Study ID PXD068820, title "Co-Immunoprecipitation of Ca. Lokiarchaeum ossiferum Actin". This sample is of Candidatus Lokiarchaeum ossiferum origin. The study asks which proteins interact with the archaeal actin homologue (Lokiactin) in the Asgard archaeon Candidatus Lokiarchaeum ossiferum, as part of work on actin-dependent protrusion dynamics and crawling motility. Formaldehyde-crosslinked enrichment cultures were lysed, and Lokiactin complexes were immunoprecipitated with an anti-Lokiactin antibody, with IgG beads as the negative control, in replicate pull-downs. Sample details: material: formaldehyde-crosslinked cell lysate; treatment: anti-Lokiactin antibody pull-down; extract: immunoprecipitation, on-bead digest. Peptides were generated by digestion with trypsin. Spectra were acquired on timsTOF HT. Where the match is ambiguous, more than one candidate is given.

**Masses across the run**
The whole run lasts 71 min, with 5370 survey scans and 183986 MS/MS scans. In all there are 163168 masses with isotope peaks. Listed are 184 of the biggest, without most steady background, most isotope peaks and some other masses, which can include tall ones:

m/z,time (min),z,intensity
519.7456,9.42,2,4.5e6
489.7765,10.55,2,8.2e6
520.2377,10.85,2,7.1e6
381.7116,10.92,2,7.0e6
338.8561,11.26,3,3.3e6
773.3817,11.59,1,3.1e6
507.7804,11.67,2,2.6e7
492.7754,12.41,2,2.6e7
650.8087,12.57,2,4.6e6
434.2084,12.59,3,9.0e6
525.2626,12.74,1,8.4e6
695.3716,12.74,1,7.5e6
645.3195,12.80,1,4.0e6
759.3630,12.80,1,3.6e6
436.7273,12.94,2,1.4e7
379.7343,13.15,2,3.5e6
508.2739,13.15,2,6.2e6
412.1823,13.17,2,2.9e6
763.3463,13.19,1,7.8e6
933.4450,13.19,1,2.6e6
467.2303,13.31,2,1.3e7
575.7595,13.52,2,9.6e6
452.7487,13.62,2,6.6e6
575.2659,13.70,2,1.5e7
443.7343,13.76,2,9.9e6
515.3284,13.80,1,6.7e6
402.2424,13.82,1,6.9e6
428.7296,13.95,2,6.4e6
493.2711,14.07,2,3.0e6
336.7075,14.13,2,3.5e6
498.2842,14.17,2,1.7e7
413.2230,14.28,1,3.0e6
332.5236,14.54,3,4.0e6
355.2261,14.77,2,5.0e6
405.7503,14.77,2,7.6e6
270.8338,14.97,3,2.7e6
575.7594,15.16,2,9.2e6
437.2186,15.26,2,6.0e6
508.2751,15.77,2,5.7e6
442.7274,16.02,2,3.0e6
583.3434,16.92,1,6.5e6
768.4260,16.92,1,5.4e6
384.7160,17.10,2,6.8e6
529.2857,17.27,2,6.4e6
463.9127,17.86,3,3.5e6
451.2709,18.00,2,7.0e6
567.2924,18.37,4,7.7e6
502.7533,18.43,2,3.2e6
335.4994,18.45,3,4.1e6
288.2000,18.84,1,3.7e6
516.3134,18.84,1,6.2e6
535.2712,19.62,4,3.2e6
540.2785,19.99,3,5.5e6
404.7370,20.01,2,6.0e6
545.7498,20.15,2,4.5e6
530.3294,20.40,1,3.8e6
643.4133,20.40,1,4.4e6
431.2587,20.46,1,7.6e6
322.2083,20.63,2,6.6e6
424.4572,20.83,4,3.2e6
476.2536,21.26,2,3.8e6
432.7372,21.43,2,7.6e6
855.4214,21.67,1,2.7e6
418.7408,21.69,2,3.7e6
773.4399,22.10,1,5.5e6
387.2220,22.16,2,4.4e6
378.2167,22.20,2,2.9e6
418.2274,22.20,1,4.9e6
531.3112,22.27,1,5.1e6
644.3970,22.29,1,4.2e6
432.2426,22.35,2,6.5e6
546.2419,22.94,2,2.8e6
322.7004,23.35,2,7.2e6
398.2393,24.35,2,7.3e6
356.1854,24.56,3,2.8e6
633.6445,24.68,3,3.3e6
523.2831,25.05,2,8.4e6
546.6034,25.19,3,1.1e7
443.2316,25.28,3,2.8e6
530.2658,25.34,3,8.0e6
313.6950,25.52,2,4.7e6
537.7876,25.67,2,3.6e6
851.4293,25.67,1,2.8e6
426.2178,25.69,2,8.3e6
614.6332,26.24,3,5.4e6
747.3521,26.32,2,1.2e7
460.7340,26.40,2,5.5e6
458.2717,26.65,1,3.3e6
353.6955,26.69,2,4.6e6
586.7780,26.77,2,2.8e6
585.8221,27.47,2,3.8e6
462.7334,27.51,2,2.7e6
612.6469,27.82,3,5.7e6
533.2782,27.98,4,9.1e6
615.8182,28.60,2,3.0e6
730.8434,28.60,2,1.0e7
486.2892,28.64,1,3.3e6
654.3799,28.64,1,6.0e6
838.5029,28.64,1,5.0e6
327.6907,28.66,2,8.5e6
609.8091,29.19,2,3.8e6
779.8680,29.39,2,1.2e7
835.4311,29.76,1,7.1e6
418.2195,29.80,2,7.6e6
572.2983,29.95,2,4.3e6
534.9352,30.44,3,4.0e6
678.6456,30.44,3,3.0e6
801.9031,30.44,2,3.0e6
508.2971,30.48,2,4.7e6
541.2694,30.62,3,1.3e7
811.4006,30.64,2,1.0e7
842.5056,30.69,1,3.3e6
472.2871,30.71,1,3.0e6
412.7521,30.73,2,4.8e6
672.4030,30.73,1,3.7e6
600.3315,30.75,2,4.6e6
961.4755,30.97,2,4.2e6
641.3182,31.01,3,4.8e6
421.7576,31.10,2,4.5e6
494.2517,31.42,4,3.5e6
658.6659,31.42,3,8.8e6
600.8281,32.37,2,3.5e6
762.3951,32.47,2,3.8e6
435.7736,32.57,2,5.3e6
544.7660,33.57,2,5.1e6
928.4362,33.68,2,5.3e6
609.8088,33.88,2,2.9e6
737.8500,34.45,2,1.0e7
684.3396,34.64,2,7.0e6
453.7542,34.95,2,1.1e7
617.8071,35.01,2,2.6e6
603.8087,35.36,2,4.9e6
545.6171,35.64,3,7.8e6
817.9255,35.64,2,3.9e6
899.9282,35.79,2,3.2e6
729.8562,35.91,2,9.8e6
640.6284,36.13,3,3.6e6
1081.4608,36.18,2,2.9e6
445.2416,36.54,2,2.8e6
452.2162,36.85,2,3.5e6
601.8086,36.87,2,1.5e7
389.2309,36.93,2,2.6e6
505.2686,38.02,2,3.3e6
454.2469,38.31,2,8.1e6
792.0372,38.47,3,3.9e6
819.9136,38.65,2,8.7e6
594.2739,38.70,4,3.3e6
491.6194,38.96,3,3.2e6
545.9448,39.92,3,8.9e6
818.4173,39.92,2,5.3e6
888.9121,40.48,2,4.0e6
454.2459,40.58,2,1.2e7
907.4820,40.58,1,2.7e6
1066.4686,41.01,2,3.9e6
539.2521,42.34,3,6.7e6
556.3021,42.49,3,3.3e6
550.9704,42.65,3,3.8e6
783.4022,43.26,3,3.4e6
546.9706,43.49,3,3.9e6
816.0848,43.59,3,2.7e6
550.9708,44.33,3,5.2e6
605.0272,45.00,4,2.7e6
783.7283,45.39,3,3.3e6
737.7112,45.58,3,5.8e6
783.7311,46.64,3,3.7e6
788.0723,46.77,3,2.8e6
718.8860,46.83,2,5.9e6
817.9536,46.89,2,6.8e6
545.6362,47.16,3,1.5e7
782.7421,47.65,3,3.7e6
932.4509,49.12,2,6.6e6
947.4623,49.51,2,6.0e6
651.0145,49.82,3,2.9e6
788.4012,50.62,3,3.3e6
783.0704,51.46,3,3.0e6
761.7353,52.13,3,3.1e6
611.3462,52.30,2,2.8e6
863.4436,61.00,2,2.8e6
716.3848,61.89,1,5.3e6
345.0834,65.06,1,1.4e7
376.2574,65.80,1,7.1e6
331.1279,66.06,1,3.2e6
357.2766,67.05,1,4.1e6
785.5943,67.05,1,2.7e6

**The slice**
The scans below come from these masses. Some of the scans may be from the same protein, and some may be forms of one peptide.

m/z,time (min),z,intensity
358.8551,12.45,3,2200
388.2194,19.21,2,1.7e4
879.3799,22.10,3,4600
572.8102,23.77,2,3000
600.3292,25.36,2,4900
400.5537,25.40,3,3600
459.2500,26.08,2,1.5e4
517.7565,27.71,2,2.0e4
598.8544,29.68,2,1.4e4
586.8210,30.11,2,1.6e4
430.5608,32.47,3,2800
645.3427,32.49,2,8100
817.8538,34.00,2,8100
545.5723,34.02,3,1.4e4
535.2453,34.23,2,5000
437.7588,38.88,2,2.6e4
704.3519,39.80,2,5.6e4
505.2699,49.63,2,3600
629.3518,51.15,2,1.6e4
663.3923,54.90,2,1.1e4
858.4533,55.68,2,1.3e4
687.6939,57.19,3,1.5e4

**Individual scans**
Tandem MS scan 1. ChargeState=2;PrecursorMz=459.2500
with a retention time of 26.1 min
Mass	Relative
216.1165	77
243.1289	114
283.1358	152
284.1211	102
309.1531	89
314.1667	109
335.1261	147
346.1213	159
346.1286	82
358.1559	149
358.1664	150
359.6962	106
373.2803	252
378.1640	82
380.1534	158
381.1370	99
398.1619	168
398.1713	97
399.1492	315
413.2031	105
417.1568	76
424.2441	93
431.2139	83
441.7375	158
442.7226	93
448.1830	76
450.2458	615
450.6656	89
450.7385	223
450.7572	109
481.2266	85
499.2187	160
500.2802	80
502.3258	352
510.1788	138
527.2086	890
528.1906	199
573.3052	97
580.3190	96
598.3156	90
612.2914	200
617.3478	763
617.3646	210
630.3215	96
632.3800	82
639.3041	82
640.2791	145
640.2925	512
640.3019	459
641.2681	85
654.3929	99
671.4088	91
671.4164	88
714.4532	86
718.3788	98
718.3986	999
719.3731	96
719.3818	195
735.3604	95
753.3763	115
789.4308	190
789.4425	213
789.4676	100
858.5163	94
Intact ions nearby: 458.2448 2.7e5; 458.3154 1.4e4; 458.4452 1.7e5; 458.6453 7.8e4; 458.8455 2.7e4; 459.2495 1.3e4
Assigned peaks: 373.2803 y3, 502.3258 y4, 617.3478 y5, 718.3986 y6, 359.6962 y6++, 789.4308 y7, 283.1358 b3-H2O, 284.1211 b3-NH3, 398.1713 b4-H2O, 399.1492 b4-NH3, 527.2086 b5-H2O, 528.1906 b5-NH3, 640.2925 b6-H2O, 641.2681 b6-NH3, 753.3763 b7-H2O, 450.2458 parent-H2O++, 450.7385 parent-NH3++, 346.1213 int TDE
Interpretation: QATDEILK (0.99)
Source protein: threonine--tRNA ligase (NEF87_001418, A0ABY6HNP2)

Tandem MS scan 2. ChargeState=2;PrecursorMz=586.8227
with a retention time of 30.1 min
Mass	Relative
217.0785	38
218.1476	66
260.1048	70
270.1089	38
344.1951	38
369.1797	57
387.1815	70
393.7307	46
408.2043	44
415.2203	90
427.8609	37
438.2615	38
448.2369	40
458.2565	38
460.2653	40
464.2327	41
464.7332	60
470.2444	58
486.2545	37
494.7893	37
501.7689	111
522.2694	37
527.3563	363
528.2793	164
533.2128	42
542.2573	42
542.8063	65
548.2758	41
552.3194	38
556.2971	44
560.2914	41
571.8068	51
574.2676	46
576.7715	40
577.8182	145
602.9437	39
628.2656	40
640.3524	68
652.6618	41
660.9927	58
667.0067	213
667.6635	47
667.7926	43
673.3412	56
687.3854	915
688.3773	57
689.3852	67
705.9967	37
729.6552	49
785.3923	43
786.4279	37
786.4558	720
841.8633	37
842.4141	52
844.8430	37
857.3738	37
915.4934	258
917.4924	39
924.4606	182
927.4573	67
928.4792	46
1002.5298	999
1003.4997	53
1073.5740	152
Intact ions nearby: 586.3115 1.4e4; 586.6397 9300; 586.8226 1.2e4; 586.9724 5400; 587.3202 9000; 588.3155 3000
Assigned peaks: 218.1476 y2, 527.3563 y5, 687.3854 y6, 344.1951 y6++, 786.4558 y7, 393.7307 y7++, 915.4934 y8, 458.2565 y8++, 1002.5298 y9, 501.7689 y9++, 1073.5740 y10, 387.1815 b4, 486.2545 b5, 842.4141 b8, 528.2793 y10-H2O++, 369.1797 b4-H2O, 628.2656 b6-H2O, 577.8182 parent-H2O++, 260.1048 int VC(cam), 470.2444 int C(cam)PVI
Interpretation: VASEVC(cam)PVIAK (0.99)
Source protein: threonine--tRNA ligase (NEF87_001418, A0ABY6HNP2)

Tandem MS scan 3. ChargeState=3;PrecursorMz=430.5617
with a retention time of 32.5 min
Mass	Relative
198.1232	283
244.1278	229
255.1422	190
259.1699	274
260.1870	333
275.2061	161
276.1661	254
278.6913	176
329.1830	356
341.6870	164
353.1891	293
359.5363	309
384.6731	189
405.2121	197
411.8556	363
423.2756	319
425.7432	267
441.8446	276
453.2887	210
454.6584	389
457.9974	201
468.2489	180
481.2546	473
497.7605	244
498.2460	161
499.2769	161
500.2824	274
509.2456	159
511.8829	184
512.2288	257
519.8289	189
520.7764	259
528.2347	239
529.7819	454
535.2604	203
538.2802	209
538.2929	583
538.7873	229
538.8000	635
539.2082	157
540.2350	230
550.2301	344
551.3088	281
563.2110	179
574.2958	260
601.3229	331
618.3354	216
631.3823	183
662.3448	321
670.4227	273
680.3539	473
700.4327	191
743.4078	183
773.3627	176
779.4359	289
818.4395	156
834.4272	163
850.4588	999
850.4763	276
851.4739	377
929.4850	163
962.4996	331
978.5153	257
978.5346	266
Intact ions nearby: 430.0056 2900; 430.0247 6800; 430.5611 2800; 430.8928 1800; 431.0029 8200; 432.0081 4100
Assigned peaks: 275.2061 y2, 551.3088 y4, 276.1661 y4++, 680.3539 y5, 779.4359 y6, 850.4588 y7, 425.7432 y7++, 978.5346 y8, 538.2929 y9++, 662.3448 y5-H2O, 481.2546 y8-NH3++, 529.7819 y9-NH3++, 405.2121 int EFK
Interpretation: DVPQAVEEFKK (0.99)
Source protein: threonine--tRNA ligase (NEF87_001418, A0ABY6HNP2)

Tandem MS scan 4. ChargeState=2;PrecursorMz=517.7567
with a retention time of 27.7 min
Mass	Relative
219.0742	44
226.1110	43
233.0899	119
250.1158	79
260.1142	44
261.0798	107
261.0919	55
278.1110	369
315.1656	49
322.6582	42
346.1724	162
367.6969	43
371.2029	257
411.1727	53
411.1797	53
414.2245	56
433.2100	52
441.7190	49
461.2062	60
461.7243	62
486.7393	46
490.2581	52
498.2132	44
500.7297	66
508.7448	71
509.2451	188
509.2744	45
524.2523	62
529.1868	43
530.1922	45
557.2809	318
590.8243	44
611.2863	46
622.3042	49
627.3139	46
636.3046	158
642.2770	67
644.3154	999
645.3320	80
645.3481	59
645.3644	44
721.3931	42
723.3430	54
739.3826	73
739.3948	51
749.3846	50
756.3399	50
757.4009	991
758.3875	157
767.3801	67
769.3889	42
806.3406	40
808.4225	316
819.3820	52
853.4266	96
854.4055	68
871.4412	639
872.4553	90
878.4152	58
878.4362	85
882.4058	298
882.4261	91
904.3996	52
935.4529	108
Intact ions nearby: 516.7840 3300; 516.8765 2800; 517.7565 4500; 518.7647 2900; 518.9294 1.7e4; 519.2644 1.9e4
Assigned peaks: 371.2029 y3, 557.2809 y4, 644.3154 y5, 322.6582 y5++, 757.4009 y6, 871.4412 y7, 278.1110 b2, 739.3826 y6-H2O, 853.4266 y7-H2O, 854.4055 y7-NH3, 261.0919 b2-NH3, 461.2062 b4-NH3, 250.1158 a2, 508.7448 parent-H2O++, 509.2451 parent-NH3++, 315.1656 int NIS, 411.1797 int SWH
Interpretation: YNISWHSK (0.99)
Source protein: threonine--tRNA ligase (NEF87_001418, A0ABY6HNP2)

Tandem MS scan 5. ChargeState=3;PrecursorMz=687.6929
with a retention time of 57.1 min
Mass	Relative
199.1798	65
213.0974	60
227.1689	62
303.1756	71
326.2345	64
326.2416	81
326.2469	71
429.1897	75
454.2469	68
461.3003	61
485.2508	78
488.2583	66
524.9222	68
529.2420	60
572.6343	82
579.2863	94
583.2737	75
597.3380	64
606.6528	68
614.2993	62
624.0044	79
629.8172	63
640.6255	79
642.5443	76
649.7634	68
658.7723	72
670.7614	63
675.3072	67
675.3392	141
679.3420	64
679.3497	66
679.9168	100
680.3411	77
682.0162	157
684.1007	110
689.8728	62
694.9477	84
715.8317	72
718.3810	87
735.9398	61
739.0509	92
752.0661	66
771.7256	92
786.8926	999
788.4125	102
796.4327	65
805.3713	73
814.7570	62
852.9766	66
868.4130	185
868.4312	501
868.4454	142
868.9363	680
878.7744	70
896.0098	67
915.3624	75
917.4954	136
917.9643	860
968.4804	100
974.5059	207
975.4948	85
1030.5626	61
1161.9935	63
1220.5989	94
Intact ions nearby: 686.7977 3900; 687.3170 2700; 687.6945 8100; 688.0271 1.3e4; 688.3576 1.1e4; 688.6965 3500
Assigned peaks: 968.4804 y8, 786.8926 y13++, 868.4312 y14++, 579.2863 y14+++, 917.9643 y15++, 974.5059 y16++, 326.2416 b3, 199.1798 a2, 682.0162 parent-NH3+++, 868.9363 y14++ isotope
Interpretation: ILVYPWAHLSNYLSQEK (0.90)
Source protein: threonine--tRNA ligase (NEF87_001418, A0ABY6HNP2)

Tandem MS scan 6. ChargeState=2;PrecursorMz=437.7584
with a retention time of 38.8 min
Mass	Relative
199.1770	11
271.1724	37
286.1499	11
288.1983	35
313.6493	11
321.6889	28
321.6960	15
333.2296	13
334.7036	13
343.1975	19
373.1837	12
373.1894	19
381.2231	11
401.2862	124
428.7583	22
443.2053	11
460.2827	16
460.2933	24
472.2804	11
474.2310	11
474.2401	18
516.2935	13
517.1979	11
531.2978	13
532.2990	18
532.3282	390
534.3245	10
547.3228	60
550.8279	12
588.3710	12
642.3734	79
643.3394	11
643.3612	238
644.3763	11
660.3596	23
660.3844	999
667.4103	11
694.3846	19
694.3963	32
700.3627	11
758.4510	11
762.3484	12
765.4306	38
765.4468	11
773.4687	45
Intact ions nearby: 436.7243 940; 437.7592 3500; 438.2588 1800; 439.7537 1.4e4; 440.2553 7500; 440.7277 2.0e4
Assigned peaks: 401.2862 y3, 660.3844 y5, 773.4687 y6, 474.2401 b4, 271.1724 y2-NH3, 643.3612 y5-NH3, 428.7583 parent-H2O++, 373.1894 int IVC(cam)
Interpretation: TIVC(cam)LLR (0.65); other (0.35)
Source protein: Leucine-rich repeat domain-containing protein (NEF87_000126, A0ABY6HJY5), if the peptide is right

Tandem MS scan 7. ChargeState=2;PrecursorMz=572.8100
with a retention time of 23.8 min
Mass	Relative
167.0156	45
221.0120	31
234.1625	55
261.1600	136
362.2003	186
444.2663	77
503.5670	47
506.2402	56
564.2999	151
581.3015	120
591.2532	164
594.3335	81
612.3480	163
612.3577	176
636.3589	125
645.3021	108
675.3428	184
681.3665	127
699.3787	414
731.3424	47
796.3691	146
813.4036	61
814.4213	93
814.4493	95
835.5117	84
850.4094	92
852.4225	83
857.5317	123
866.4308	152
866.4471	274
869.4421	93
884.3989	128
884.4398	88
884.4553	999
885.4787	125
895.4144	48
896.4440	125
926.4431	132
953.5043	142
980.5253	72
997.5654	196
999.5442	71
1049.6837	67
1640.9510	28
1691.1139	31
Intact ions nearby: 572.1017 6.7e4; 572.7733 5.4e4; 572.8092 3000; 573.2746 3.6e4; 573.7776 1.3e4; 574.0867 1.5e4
Assigned peaks: 362.2003 y3, 612.3480 y5, 699.3787 y6, 261.1600 b2, 884.4553 b8, 594.3335 y5-H2O, 681.3665 y6-H2O, 980.5253 y9-NH3, 866.4471 b8-H2O, 564.2999 parent-NH3++
Interpretation: FIANSLHTNK (0.99)
Source protein: Methyltransferase (NEF87_001982, A0ABY6HTJ4)

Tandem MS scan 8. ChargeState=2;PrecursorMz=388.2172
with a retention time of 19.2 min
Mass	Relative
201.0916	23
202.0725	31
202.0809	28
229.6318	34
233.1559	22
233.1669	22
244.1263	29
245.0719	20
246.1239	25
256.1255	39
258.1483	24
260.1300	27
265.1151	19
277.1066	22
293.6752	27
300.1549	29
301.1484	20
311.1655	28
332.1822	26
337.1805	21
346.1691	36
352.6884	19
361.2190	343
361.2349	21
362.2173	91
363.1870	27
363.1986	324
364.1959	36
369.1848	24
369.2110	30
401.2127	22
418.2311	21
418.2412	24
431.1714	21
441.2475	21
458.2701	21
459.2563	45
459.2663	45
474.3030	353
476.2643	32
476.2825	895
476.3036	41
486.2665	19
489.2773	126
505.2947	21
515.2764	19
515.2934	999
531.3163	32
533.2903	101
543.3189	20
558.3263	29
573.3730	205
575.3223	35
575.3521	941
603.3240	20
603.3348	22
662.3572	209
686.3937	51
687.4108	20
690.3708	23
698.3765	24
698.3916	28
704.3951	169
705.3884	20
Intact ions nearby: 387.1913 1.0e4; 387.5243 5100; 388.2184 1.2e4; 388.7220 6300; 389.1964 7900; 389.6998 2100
Assigned peaks: 363.1986 y3, 476.2825 y4, 575.3521 y5, 704.3951 y6, 300.1549 b3, 346.1691 y3-NH3, 458.2701 y4-H2O, 459.2563 y4-NH3, 558.3263 y5-NH3
Interpretation: AEVLSTR (0.80); other (0.20)
Source protein: threonine--tRNA ligase (NEF87_001418, A0ABY6HNP2), if the peptide is right

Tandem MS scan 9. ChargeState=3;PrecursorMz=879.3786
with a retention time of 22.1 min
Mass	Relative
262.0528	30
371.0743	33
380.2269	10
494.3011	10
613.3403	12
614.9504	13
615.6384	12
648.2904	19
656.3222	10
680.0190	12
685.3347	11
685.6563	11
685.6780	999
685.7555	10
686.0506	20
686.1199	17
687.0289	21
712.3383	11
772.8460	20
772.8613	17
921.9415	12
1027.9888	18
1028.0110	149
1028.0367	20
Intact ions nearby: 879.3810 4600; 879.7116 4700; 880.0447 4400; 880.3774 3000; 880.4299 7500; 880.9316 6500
Assigned peaks: no assignments
Interpretation: not identified

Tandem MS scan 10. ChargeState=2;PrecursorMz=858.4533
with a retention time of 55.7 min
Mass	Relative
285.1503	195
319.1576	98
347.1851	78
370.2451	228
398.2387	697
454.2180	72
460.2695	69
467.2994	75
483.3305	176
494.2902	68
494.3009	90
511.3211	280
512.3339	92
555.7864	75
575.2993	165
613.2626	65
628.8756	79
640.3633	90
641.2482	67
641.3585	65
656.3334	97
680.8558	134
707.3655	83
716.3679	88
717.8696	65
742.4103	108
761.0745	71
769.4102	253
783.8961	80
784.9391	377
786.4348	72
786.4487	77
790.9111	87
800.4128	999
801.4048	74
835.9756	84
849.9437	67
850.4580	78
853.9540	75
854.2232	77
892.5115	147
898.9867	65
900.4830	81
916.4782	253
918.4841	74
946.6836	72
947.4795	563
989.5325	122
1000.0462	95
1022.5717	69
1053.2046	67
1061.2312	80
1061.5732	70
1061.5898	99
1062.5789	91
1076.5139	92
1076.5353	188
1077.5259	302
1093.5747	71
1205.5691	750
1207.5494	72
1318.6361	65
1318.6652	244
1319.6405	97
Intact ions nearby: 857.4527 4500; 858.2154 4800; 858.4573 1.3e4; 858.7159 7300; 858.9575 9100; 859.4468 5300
Assigned peaks: 460.2695 y4, 575.2993 y5, 800.4128 y7, 947.4795 y8, 1076.5353 y9, 1205.5691 y10, 1318.6652 y11, 716.3679 y12++, 285.1503 b3, 398.2387 b4, 511.3211 b5, 640.3633 b6, 769.4102 b7, 916.4782 b8, 707.3655 y12-H2O++, 494.3009 b5-NH3, 370.2451 a4, 483.3305 a5, 849.9437 parent-NH3++
Interpretation: GINLIEEFPQDIAEK (0.99)
Source protein: threonine--tRNA ligase (NEF87_001418, A0ABY6HNP2)

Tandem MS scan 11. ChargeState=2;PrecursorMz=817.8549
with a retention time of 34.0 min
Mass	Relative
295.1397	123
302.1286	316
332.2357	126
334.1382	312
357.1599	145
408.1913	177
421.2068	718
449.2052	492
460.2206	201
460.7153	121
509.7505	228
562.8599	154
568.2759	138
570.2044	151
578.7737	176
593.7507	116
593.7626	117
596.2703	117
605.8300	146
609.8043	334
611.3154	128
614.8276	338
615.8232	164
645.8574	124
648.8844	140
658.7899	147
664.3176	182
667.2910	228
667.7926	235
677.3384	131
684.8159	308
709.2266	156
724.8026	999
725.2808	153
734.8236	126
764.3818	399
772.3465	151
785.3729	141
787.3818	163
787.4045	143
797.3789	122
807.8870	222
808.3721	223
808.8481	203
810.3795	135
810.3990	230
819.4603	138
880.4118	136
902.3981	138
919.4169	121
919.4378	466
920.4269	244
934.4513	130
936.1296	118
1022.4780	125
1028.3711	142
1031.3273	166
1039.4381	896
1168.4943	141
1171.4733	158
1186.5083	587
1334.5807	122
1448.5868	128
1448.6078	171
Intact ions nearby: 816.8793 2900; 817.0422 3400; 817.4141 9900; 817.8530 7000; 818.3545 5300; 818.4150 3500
Assigned peaks: 332.2357 y3, 677.3384 y6, 764.3818 y7, 1039.4381 y9, 1186.5083 y10, 593.7507 y10++, 667.2910 y11++, 1448.6078 y12, 724.8026 y12++, 449.2052 b4, 596.2703 b5, 1168.4943 y10-H2O, 658.7899 y11-NH3++, 421.2068 a4, 568.2759 a5, 808.8481 parent-H2O++, 570.2044 int DFFC(cam), 667.7926 y11++ isotope
Interpretation: SVDFFC(cam)DSSEEGKK (0.99)
Source protein: threonine--tRNA ligase (NEF87_001418, A0ABY6HNP2)

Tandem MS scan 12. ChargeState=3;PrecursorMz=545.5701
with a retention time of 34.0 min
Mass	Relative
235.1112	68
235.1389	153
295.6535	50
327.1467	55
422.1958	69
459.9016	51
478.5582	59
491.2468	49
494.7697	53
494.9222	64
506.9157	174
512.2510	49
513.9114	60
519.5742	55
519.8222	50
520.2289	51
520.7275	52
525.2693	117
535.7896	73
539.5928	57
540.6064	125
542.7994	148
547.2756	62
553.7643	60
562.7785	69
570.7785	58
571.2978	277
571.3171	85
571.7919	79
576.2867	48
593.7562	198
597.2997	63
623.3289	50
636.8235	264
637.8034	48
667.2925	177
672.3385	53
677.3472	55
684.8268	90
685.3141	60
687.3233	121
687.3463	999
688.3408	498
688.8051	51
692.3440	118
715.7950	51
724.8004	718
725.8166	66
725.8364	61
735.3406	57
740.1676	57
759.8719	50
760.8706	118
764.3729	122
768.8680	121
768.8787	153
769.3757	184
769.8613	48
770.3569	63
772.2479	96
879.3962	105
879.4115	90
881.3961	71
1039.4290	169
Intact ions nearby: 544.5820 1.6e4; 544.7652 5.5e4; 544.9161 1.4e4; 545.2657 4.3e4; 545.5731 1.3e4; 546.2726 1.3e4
Same neutral mass as scan 11, in a different charge state and at about the same time. Recurring here: scan 11's y6, y7, y9, y10++, y11++ and y12++.
Assigned peaks: 677.3472 y6, 764.3729 y7, 879.4115 y8, 1039.4290 y9, 520.2289 y9++, 593.7562 y10++, 667.2925 y11++, 724.8004 y12++, 715.7950 y12-H2O++, 520.7275 y9++ isotope
Interpretation: SVDFFC(cam)DSSEEGKK (0.99)
Source protein: threonine--tRNA ligase (NEF87_001418, A0ABY6HNP2)

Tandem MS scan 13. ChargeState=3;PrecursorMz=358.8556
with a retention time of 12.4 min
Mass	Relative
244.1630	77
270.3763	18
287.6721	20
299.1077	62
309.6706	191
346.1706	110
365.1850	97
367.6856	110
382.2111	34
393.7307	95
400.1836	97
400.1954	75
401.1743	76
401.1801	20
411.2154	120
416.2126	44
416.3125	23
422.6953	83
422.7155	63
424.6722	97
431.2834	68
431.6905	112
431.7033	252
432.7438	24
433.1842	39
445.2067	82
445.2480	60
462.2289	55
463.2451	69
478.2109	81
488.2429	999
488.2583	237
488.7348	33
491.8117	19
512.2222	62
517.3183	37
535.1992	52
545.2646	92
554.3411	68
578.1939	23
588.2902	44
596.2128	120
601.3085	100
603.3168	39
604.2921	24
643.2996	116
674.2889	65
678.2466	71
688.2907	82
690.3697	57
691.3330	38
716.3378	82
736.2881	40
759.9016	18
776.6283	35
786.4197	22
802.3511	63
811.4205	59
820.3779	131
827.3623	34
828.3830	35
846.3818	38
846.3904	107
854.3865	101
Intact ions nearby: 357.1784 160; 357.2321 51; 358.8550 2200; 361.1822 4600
Assigned peaks: no assignments
Interpretation: none found

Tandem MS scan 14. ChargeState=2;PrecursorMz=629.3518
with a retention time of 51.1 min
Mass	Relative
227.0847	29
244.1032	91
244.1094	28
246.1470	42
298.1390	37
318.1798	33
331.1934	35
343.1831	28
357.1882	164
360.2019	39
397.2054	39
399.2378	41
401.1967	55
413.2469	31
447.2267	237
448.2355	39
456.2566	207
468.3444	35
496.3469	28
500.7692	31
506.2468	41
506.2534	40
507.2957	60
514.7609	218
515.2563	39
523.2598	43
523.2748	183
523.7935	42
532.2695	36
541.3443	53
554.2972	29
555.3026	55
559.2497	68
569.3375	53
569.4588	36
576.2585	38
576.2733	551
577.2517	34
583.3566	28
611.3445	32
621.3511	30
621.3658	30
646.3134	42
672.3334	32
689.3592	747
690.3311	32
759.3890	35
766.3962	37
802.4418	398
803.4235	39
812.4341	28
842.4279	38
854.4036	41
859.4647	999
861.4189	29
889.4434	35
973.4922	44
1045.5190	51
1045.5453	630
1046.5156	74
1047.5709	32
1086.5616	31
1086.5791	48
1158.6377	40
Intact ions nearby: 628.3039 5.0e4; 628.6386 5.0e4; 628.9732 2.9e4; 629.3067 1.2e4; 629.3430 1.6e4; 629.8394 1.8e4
Assigned peaks: 360.2019 y3, 447.2267 y4, 576.2733 y5, 689.3592 y6, 802.4418 y7, 859.4647 y8, 1045.5453 y9, 523.2748 y9++, 1158.6377 y10, 399.2378 b3, 456.2566 b4, 569.3375 b5, 559.2497 y5-NH3, 672.3334 y6-NH3, 842.4279 y8-NH3, 514.7609 y9-NH3++, 244.1094 int WG
Interpretation: VIWGLLESNAR (0.99)
Source protein: threonine--tRNA ligase (NEF87_001418, A0ABY6HNP2)

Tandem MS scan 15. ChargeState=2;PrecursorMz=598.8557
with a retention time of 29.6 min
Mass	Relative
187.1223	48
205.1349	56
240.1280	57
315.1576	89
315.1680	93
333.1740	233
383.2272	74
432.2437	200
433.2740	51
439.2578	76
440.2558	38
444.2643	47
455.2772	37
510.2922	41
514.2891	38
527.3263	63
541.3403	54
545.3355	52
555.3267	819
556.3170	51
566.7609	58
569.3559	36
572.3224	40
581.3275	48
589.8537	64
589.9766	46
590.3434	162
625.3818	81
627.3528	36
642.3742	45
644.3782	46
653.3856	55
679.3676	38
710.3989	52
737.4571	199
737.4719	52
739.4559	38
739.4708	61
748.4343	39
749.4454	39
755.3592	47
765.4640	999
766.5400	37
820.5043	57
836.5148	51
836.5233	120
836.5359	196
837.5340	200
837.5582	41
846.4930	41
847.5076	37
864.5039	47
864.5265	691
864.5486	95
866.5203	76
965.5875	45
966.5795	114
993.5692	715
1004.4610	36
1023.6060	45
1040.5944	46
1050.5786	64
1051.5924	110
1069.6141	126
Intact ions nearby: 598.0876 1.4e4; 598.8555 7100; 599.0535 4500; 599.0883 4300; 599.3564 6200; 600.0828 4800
Assigned peaks: 333.1740 y3, 432.2437 y4, 545.3355 y5, 642.3742 y6, 1040.5944 y10, 555.3267 b5, 765.4640 b7, 383.2272 b7++, 864.5265 b8, 993.5692 b9, 1050.5786 b10, 315.1680 y3-H2O, 527.3263 y5-H2O, 748.4343 b7-NH3, 847.5076 b8-NH3, 836.5359 a8, 589.8537 parent-H2O++, 590.3434 parent-NH3++, 837.5340 a8 isotope
Interpretation: RLVGEPLVEGK (0.99)
Source protein: threonine--tRNA ligase (NEF87_001418, A0ABY6HNP2)

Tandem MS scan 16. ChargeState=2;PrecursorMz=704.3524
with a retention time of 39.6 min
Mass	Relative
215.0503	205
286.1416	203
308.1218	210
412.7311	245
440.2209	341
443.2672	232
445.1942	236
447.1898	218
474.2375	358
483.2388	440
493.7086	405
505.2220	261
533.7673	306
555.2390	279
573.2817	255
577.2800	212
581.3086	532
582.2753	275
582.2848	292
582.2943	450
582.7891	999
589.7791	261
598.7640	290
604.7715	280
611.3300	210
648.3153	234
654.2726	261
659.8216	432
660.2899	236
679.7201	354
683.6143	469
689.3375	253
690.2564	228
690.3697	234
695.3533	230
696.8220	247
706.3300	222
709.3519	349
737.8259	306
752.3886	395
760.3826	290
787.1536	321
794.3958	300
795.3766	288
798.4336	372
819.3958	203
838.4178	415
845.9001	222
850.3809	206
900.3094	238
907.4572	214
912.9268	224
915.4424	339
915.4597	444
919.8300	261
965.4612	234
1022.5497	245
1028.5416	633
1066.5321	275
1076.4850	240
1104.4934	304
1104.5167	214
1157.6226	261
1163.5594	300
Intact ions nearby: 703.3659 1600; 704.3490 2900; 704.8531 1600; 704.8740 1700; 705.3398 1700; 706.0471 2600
Assigned peaks: 752.3886 y6, 915.4597 y7, 1028.5416 y8, 308.1218 b3, 474.2375 b5-H2O, 965.4612 b9-H2O
Interpretation: SYGALYLSQYNK selected as M+1 (0.75); other (0.25)
Source protein: Methyltransferase (NEF87_001982, A0ABY6HTJ4), if the peptide is right

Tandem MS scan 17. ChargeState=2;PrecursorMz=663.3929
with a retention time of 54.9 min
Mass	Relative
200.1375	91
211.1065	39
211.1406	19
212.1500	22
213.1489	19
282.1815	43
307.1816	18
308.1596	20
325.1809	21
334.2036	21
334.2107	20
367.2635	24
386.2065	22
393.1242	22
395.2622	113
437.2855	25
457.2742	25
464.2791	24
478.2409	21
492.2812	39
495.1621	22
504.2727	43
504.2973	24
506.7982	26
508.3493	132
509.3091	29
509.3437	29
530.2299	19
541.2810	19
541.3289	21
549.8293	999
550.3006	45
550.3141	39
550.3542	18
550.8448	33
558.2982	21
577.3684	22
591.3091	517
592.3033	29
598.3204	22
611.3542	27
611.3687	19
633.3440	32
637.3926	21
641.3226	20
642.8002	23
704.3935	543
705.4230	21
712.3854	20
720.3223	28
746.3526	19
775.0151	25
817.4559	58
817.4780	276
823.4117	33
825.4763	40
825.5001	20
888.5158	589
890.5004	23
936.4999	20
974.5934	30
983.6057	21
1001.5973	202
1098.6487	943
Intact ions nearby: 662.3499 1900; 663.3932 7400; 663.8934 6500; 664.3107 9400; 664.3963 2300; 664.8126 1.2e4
Assigned peaks: 504.2727 y4, 591.3091 y5, 704.3935 y6, 817.4780 y7, 888.5158 y8, 1001.5973 y9, 1098.6487 y10, 549.8293 y10++, 509.3091 b5, 386.2065 y3-NH3, 211.1065 b2-NH3, 308.1596 b3-NH3, 492.2812 b5-NH3, 200.1375 a2, 282.1815 int PLA, 395.2622 int IPLA, 508.3493 int PLALL
Interpretation: NIPLALLSTEVR (0.99)
Source protein: threonine--tRNA ligase (NEF87_001418, A0ABY6HNP2)

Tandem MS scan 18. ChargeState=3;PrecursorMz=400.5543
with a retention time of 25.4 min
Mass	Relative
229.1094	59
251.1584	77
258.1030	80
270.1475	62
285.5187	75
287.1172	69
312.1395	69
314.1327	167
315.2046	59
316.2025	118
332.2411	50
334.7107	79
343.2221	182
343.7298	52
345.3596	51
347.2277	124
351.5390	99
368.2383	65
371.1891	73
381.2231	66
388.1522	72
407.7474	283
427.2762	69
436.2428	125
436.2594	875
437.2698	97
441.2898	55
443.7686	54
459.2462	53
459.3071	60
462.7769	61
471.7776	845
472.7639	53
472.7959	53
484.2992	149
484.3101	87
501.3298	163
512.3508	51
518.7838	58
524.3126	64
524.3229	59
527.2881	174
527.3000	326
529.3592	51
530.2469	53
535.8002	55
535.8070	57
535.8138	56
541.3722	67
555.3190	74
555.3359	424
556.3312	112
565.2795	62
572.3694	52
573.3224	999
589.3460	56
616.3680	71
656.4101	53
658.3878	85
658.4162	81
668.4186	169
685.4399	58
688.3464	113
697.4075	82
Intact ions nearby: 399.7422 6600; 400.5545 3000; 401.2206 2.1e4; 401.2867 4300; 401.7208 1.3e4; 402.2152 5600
Assigned peaks: 501.3298 y4, 572.3694 y5, 685.4399 y6, 343.2221 y6++, 407.7474 y7++, 436.2594 y8++, 471.7776 y9++, 535.8070 y10++, 427.2762 y3-NH3, 484.2992 y4-NH3, 555.3359 y5-NH3, 668.4186 y6-NH3, 334.7107 y6-NH3++, 462.7769 y9-H2O++, 527.2881 y10-NH3++
Interpretation: EQAGELAGLRR (0.99)
Source protein: threonine--tRNA ligase (NEF87_001418, A0ABY6HNP2)

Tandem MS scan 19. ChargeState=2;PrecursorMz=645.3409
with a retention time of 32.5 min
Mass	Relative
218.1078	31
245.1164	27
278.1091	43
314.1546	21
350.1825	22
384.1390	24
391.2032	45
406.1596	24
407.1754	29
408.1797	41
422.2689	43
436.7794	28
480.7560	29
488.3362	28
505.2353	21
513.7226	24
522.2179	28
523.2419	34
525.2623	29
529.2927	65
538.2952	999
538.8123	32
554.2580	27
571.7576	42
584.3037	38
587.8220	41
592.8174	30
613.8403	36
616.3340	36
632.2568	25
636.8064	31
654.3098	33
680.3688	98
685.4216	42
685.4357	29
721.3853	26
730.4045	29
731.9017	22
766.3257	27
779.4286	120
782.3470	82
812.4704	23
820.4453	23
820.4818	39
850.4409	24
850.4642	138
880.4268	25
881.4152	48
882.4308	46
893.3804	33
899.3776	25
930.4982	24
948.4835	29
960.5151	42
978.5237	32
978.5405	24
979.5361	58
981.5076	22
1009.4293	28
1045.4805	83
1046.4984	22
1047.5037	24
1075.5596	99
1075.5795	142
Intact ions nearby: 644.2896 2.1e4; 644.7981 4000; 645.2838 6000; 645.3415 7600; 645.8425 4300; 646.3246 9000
The same neutral mass as scan 3, in a different charge state and at about the same time. Recurring here: that scan's y5, y6, y7, y8 and y9++.
Assigned peaks: 422.2689 y3, 680.3688 y5, 779.4286 y6, 850.4642 y7, 978.5237 y8, 1075.5795 y9, 538.2952 y9++, 587.8220 y10++, 960.5151 y8-H2O, 480.7560 y8-H2O++, 529.2927 y9-H2O++, 406.1596 int EEF, 525.2623 int PQAVE, 654.3098 int PQAVEE
Interpretation: DVPQAVEEFKK (0.99)
Source protein: threonine--tRNA ligase (NEF87_001418, A0ABY6HNP2)

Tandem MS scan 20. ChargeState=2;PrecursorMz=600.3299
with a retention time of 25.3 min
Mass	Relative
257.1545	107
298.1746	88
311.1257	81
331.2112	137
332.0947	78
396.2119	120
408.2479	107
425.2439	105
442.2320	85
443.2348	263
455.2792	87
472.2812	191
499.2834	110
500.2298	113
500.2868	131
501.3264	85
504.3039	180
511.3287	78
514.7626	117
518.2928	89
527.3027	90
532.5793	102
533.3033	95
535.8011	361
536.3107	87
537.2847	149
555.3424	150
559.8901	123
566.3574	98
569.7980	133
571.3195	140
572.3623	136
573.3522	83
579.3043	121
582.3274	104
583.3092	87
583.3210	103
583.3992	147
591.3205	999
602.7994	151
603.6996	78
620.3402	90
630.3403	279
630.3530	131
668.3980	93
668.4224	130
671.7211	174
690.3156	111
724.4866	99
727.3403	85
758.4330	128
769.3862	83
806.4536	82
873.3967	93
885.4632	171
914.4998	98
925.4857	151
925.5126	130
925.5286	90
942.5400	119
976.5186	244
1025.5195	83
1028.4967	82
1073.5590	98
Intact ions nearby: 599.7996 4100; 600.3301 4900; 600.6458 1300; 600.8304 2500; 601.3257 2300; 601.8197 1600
The same neutral mass as scan 18, at another charge and at about the same time. Recurring here: that scan's y4, y5 and y10++.
Assigned peaks: 331.2112 y2, 501.3264 y4, 572.3623 y5, 942.5400 y9, 535.8011 y10++, 1025.5195 b10, 555.3424 y5-NH3, 668.4224 y6-NH3, 925.5286 y9-NH3, 527.3027 y10-NH3++, 591.3205 parent-H2O++
Interpretation: EQAGELAGLRR (0.98)
Source protein: threonine--tRNA ligase (NEF87_001418, A0ABY6HNP2)

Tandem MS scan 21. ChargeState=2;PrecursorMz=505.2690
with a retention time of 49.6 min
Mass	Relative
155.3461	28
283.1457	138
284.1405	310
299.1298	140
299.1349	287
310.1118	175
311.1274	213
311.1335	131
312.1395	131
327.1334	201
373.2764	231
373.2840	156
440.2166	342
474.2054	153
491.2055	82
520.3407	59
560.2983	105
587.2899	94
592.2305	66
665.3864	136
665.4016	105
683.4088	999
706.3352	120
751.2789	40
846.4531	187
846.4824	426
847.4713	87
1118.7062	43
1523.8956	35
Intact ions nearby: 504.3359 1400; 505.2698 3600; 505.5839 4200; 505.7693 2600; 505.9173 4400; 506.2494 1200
Assigned peaks: 373.2840 y3, 520.3407 y4, 683.4088 y5, 846.4824 y6, 327.1334 b2, 299.1349 a2
Interpretation: YYYFILK (0.99)
Source protein: threonine--tRNA ligase (NEF87_001418, A0ABY6HNP2)

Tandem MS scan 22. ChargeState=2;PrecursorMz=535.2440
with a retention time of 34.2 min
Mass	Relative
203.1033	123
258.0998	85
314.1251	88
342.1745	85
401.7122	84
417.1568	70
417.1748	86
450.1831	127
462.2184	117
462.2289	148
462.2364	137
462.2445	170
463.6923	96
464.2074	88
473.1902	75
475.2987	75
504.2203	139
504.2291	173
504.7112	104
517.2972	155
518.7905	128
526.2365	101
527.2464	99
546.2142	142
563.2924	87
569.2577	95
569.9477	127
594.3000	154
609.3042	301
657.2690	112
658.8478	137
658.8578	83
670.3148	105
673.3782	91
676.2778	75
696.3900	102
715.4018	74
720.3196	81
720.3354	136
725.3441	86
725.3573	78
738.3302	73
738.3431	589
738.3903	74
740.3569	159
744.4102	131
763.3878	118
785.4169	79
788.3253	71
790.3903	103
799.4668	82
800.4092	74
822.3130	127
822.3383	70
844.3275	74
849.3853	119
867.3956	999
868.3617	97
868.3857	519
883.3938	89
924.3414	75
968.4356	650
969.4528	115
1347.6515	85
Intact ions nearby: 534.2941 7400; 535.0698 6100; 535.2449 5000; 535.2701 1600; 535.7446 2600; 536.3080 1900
Assigned peaks: 462.2364 y3, 609.3042 y4, 738.3431 y5, 867.3956 y6, 968.4356 y7, 203.1033 b2, 720.3354 y5-H2O, 849.3853 y6-H2O, 526.2365 parent-H2O++
Interpretation: TTEEFWEK (0.99)
Source protein: threonine--tRNA ligase (NEF87_001418, A0ABY6HNP2)

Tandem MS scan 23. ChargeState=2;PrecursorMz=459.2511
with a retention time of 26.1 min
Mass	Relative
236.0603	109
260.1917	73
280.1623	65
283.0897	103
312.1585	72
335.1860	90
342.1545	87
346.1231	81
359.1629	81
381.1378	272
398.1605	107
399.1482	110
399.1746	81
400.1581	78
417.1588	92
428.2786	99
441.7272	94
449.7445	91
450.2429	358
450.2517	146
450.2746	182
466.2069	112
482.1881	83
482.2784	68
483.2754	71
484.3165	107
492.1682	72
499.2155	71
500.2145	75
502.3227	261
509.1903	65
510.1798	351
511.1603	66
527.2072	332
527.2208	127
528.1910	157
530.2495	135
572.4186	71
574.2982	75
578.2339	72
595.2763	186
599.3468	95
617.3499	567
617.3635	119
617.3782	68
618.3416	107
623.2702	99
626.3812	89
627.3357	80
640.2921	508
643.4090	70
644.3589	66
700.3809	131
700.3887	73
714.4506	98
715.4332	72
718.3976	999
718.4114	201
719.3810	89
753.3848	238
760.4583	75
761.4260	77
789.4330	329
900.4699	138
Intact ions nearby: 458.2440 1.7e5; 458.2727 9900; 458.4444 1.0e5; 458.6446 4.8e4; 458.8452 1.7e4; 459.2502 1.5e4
Same precursor as scan 1 and at about the same time. The peaks in common include that scan's y4, y5, y6 and y7.
Assigned peaks: 502.3227 y4, 617.3499 y5, 718.3976 y6, 789.4330 y7, 484.3165 y4-H2O, 700.3887 y6-H2O, 399.1482 b4-NH3, 527.2072 b5-H2O, 528.1910 b5-NH3, 640.2921 b6-H2O, 450.2429 parent-H2O++, 346.1231 int TDE, 417.1588 int ATDE
Interpretation: QATDEILK (0.99)
Source protein: threonine--tRNA ligase (NEF87_001418, A0ABY6HNP2)

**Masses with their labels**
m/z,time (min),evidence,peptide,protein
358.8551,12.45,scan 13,unassigned,-
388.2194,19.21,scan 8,AEVLSTR (uncertain),"threonine--tRNA ligase (A0ABY6HNP2), if the peptide is right"
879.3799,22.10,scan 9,unassigned,-
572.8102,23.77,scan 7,FIANSLHTNK,Methyltransferase (A0ABY6HTJ4)
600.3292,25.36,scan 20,EQAGELAGLRR,threonine--tRNA ligase (A0ABY6HNP2)
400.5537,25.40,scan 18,EQAGELAGLRR,threonine--tRNA ligase (A0ABY6HNP2)
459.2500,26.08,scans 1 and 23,QATDEILK,threonine--tRNA ligase (A0ABY6HNP2)
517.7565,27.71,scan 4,YNISWHSK,threonine--tRNA ligase (A0ABY6HNP2)
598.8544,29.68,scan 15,RLVGEPLVEGK,threonine--tRNA ligase (A0ABY6HNP2)
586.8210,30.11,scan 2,VASEVC(cam)PVIAK,threonine--tRNA ligase (A0ABY6HNP2)
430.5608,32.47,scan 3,DVPQAVEEFKK,threonine--tRNA ligase (A0ABY6HNP2)
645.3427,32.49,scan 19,DVPQAVEEFKK,threonine--tRNA ligase (A0ABY6HNP2)
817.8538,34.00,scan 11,SVDFFC(cam)DSSEEGKK,threonine--tRNA ligase (A0ABY6HNP2)
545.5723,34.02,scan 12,SVDFFC(cam)DSSEEGKK,threonine--tRNA ligase (A0ABY6HNP2)
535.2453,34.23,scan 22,TTEEFWEK,threonine--tRNA ligase (A0ABY6HNP2)
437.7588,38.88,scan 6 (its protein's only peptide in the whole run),TIVC(cam)LLR (uncertain),"Leucine-rich repeat domain-containing protein (A0ABY6HJY5), if the peptide is right (rests on one peptide)"
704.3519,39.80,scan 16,SYGALYLSQYNK selected as M+1 (uncertain),"Methyltransferase (A0ABY6HTJ4), if the peptide is right"
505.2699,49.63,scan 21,YYYFILK,threonine--tRNA ligase (A0ABY6HNP2)
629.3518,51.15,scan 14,VIWGLLESNAR,threonine--tRNA ligase (A0ABY6HNP2)
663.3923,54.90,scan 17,NIPLALLSTEVR,threonine--tRNA ligase (A0ABY6HNP2)
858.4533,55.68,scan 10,GINLIEEFPQDIAEK,threonine--tRNA ligase (A0ABY6HNP2)
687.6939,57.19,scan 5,ILVYPWAHLSNYLSQEK,threonine--tRNA ligase (A0ABY6HNP2)

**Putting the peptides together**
- Scans 1, 2, 3, 4, 5, 10, 11, 12, 14, 15, 17, 18, 19, 20, 21, 22 and 23: 13 peptides of threonine--tRNA ligase (NEF87_001418, A0ABY6HNP2). These scans cover residues 54-76, 119-146, 181-192, 205-218, 374-384, 399-409, 431-438, 463-469, 508-515, 536-546 and 633-643 of its 686 residues. Scan 8 may belong here too.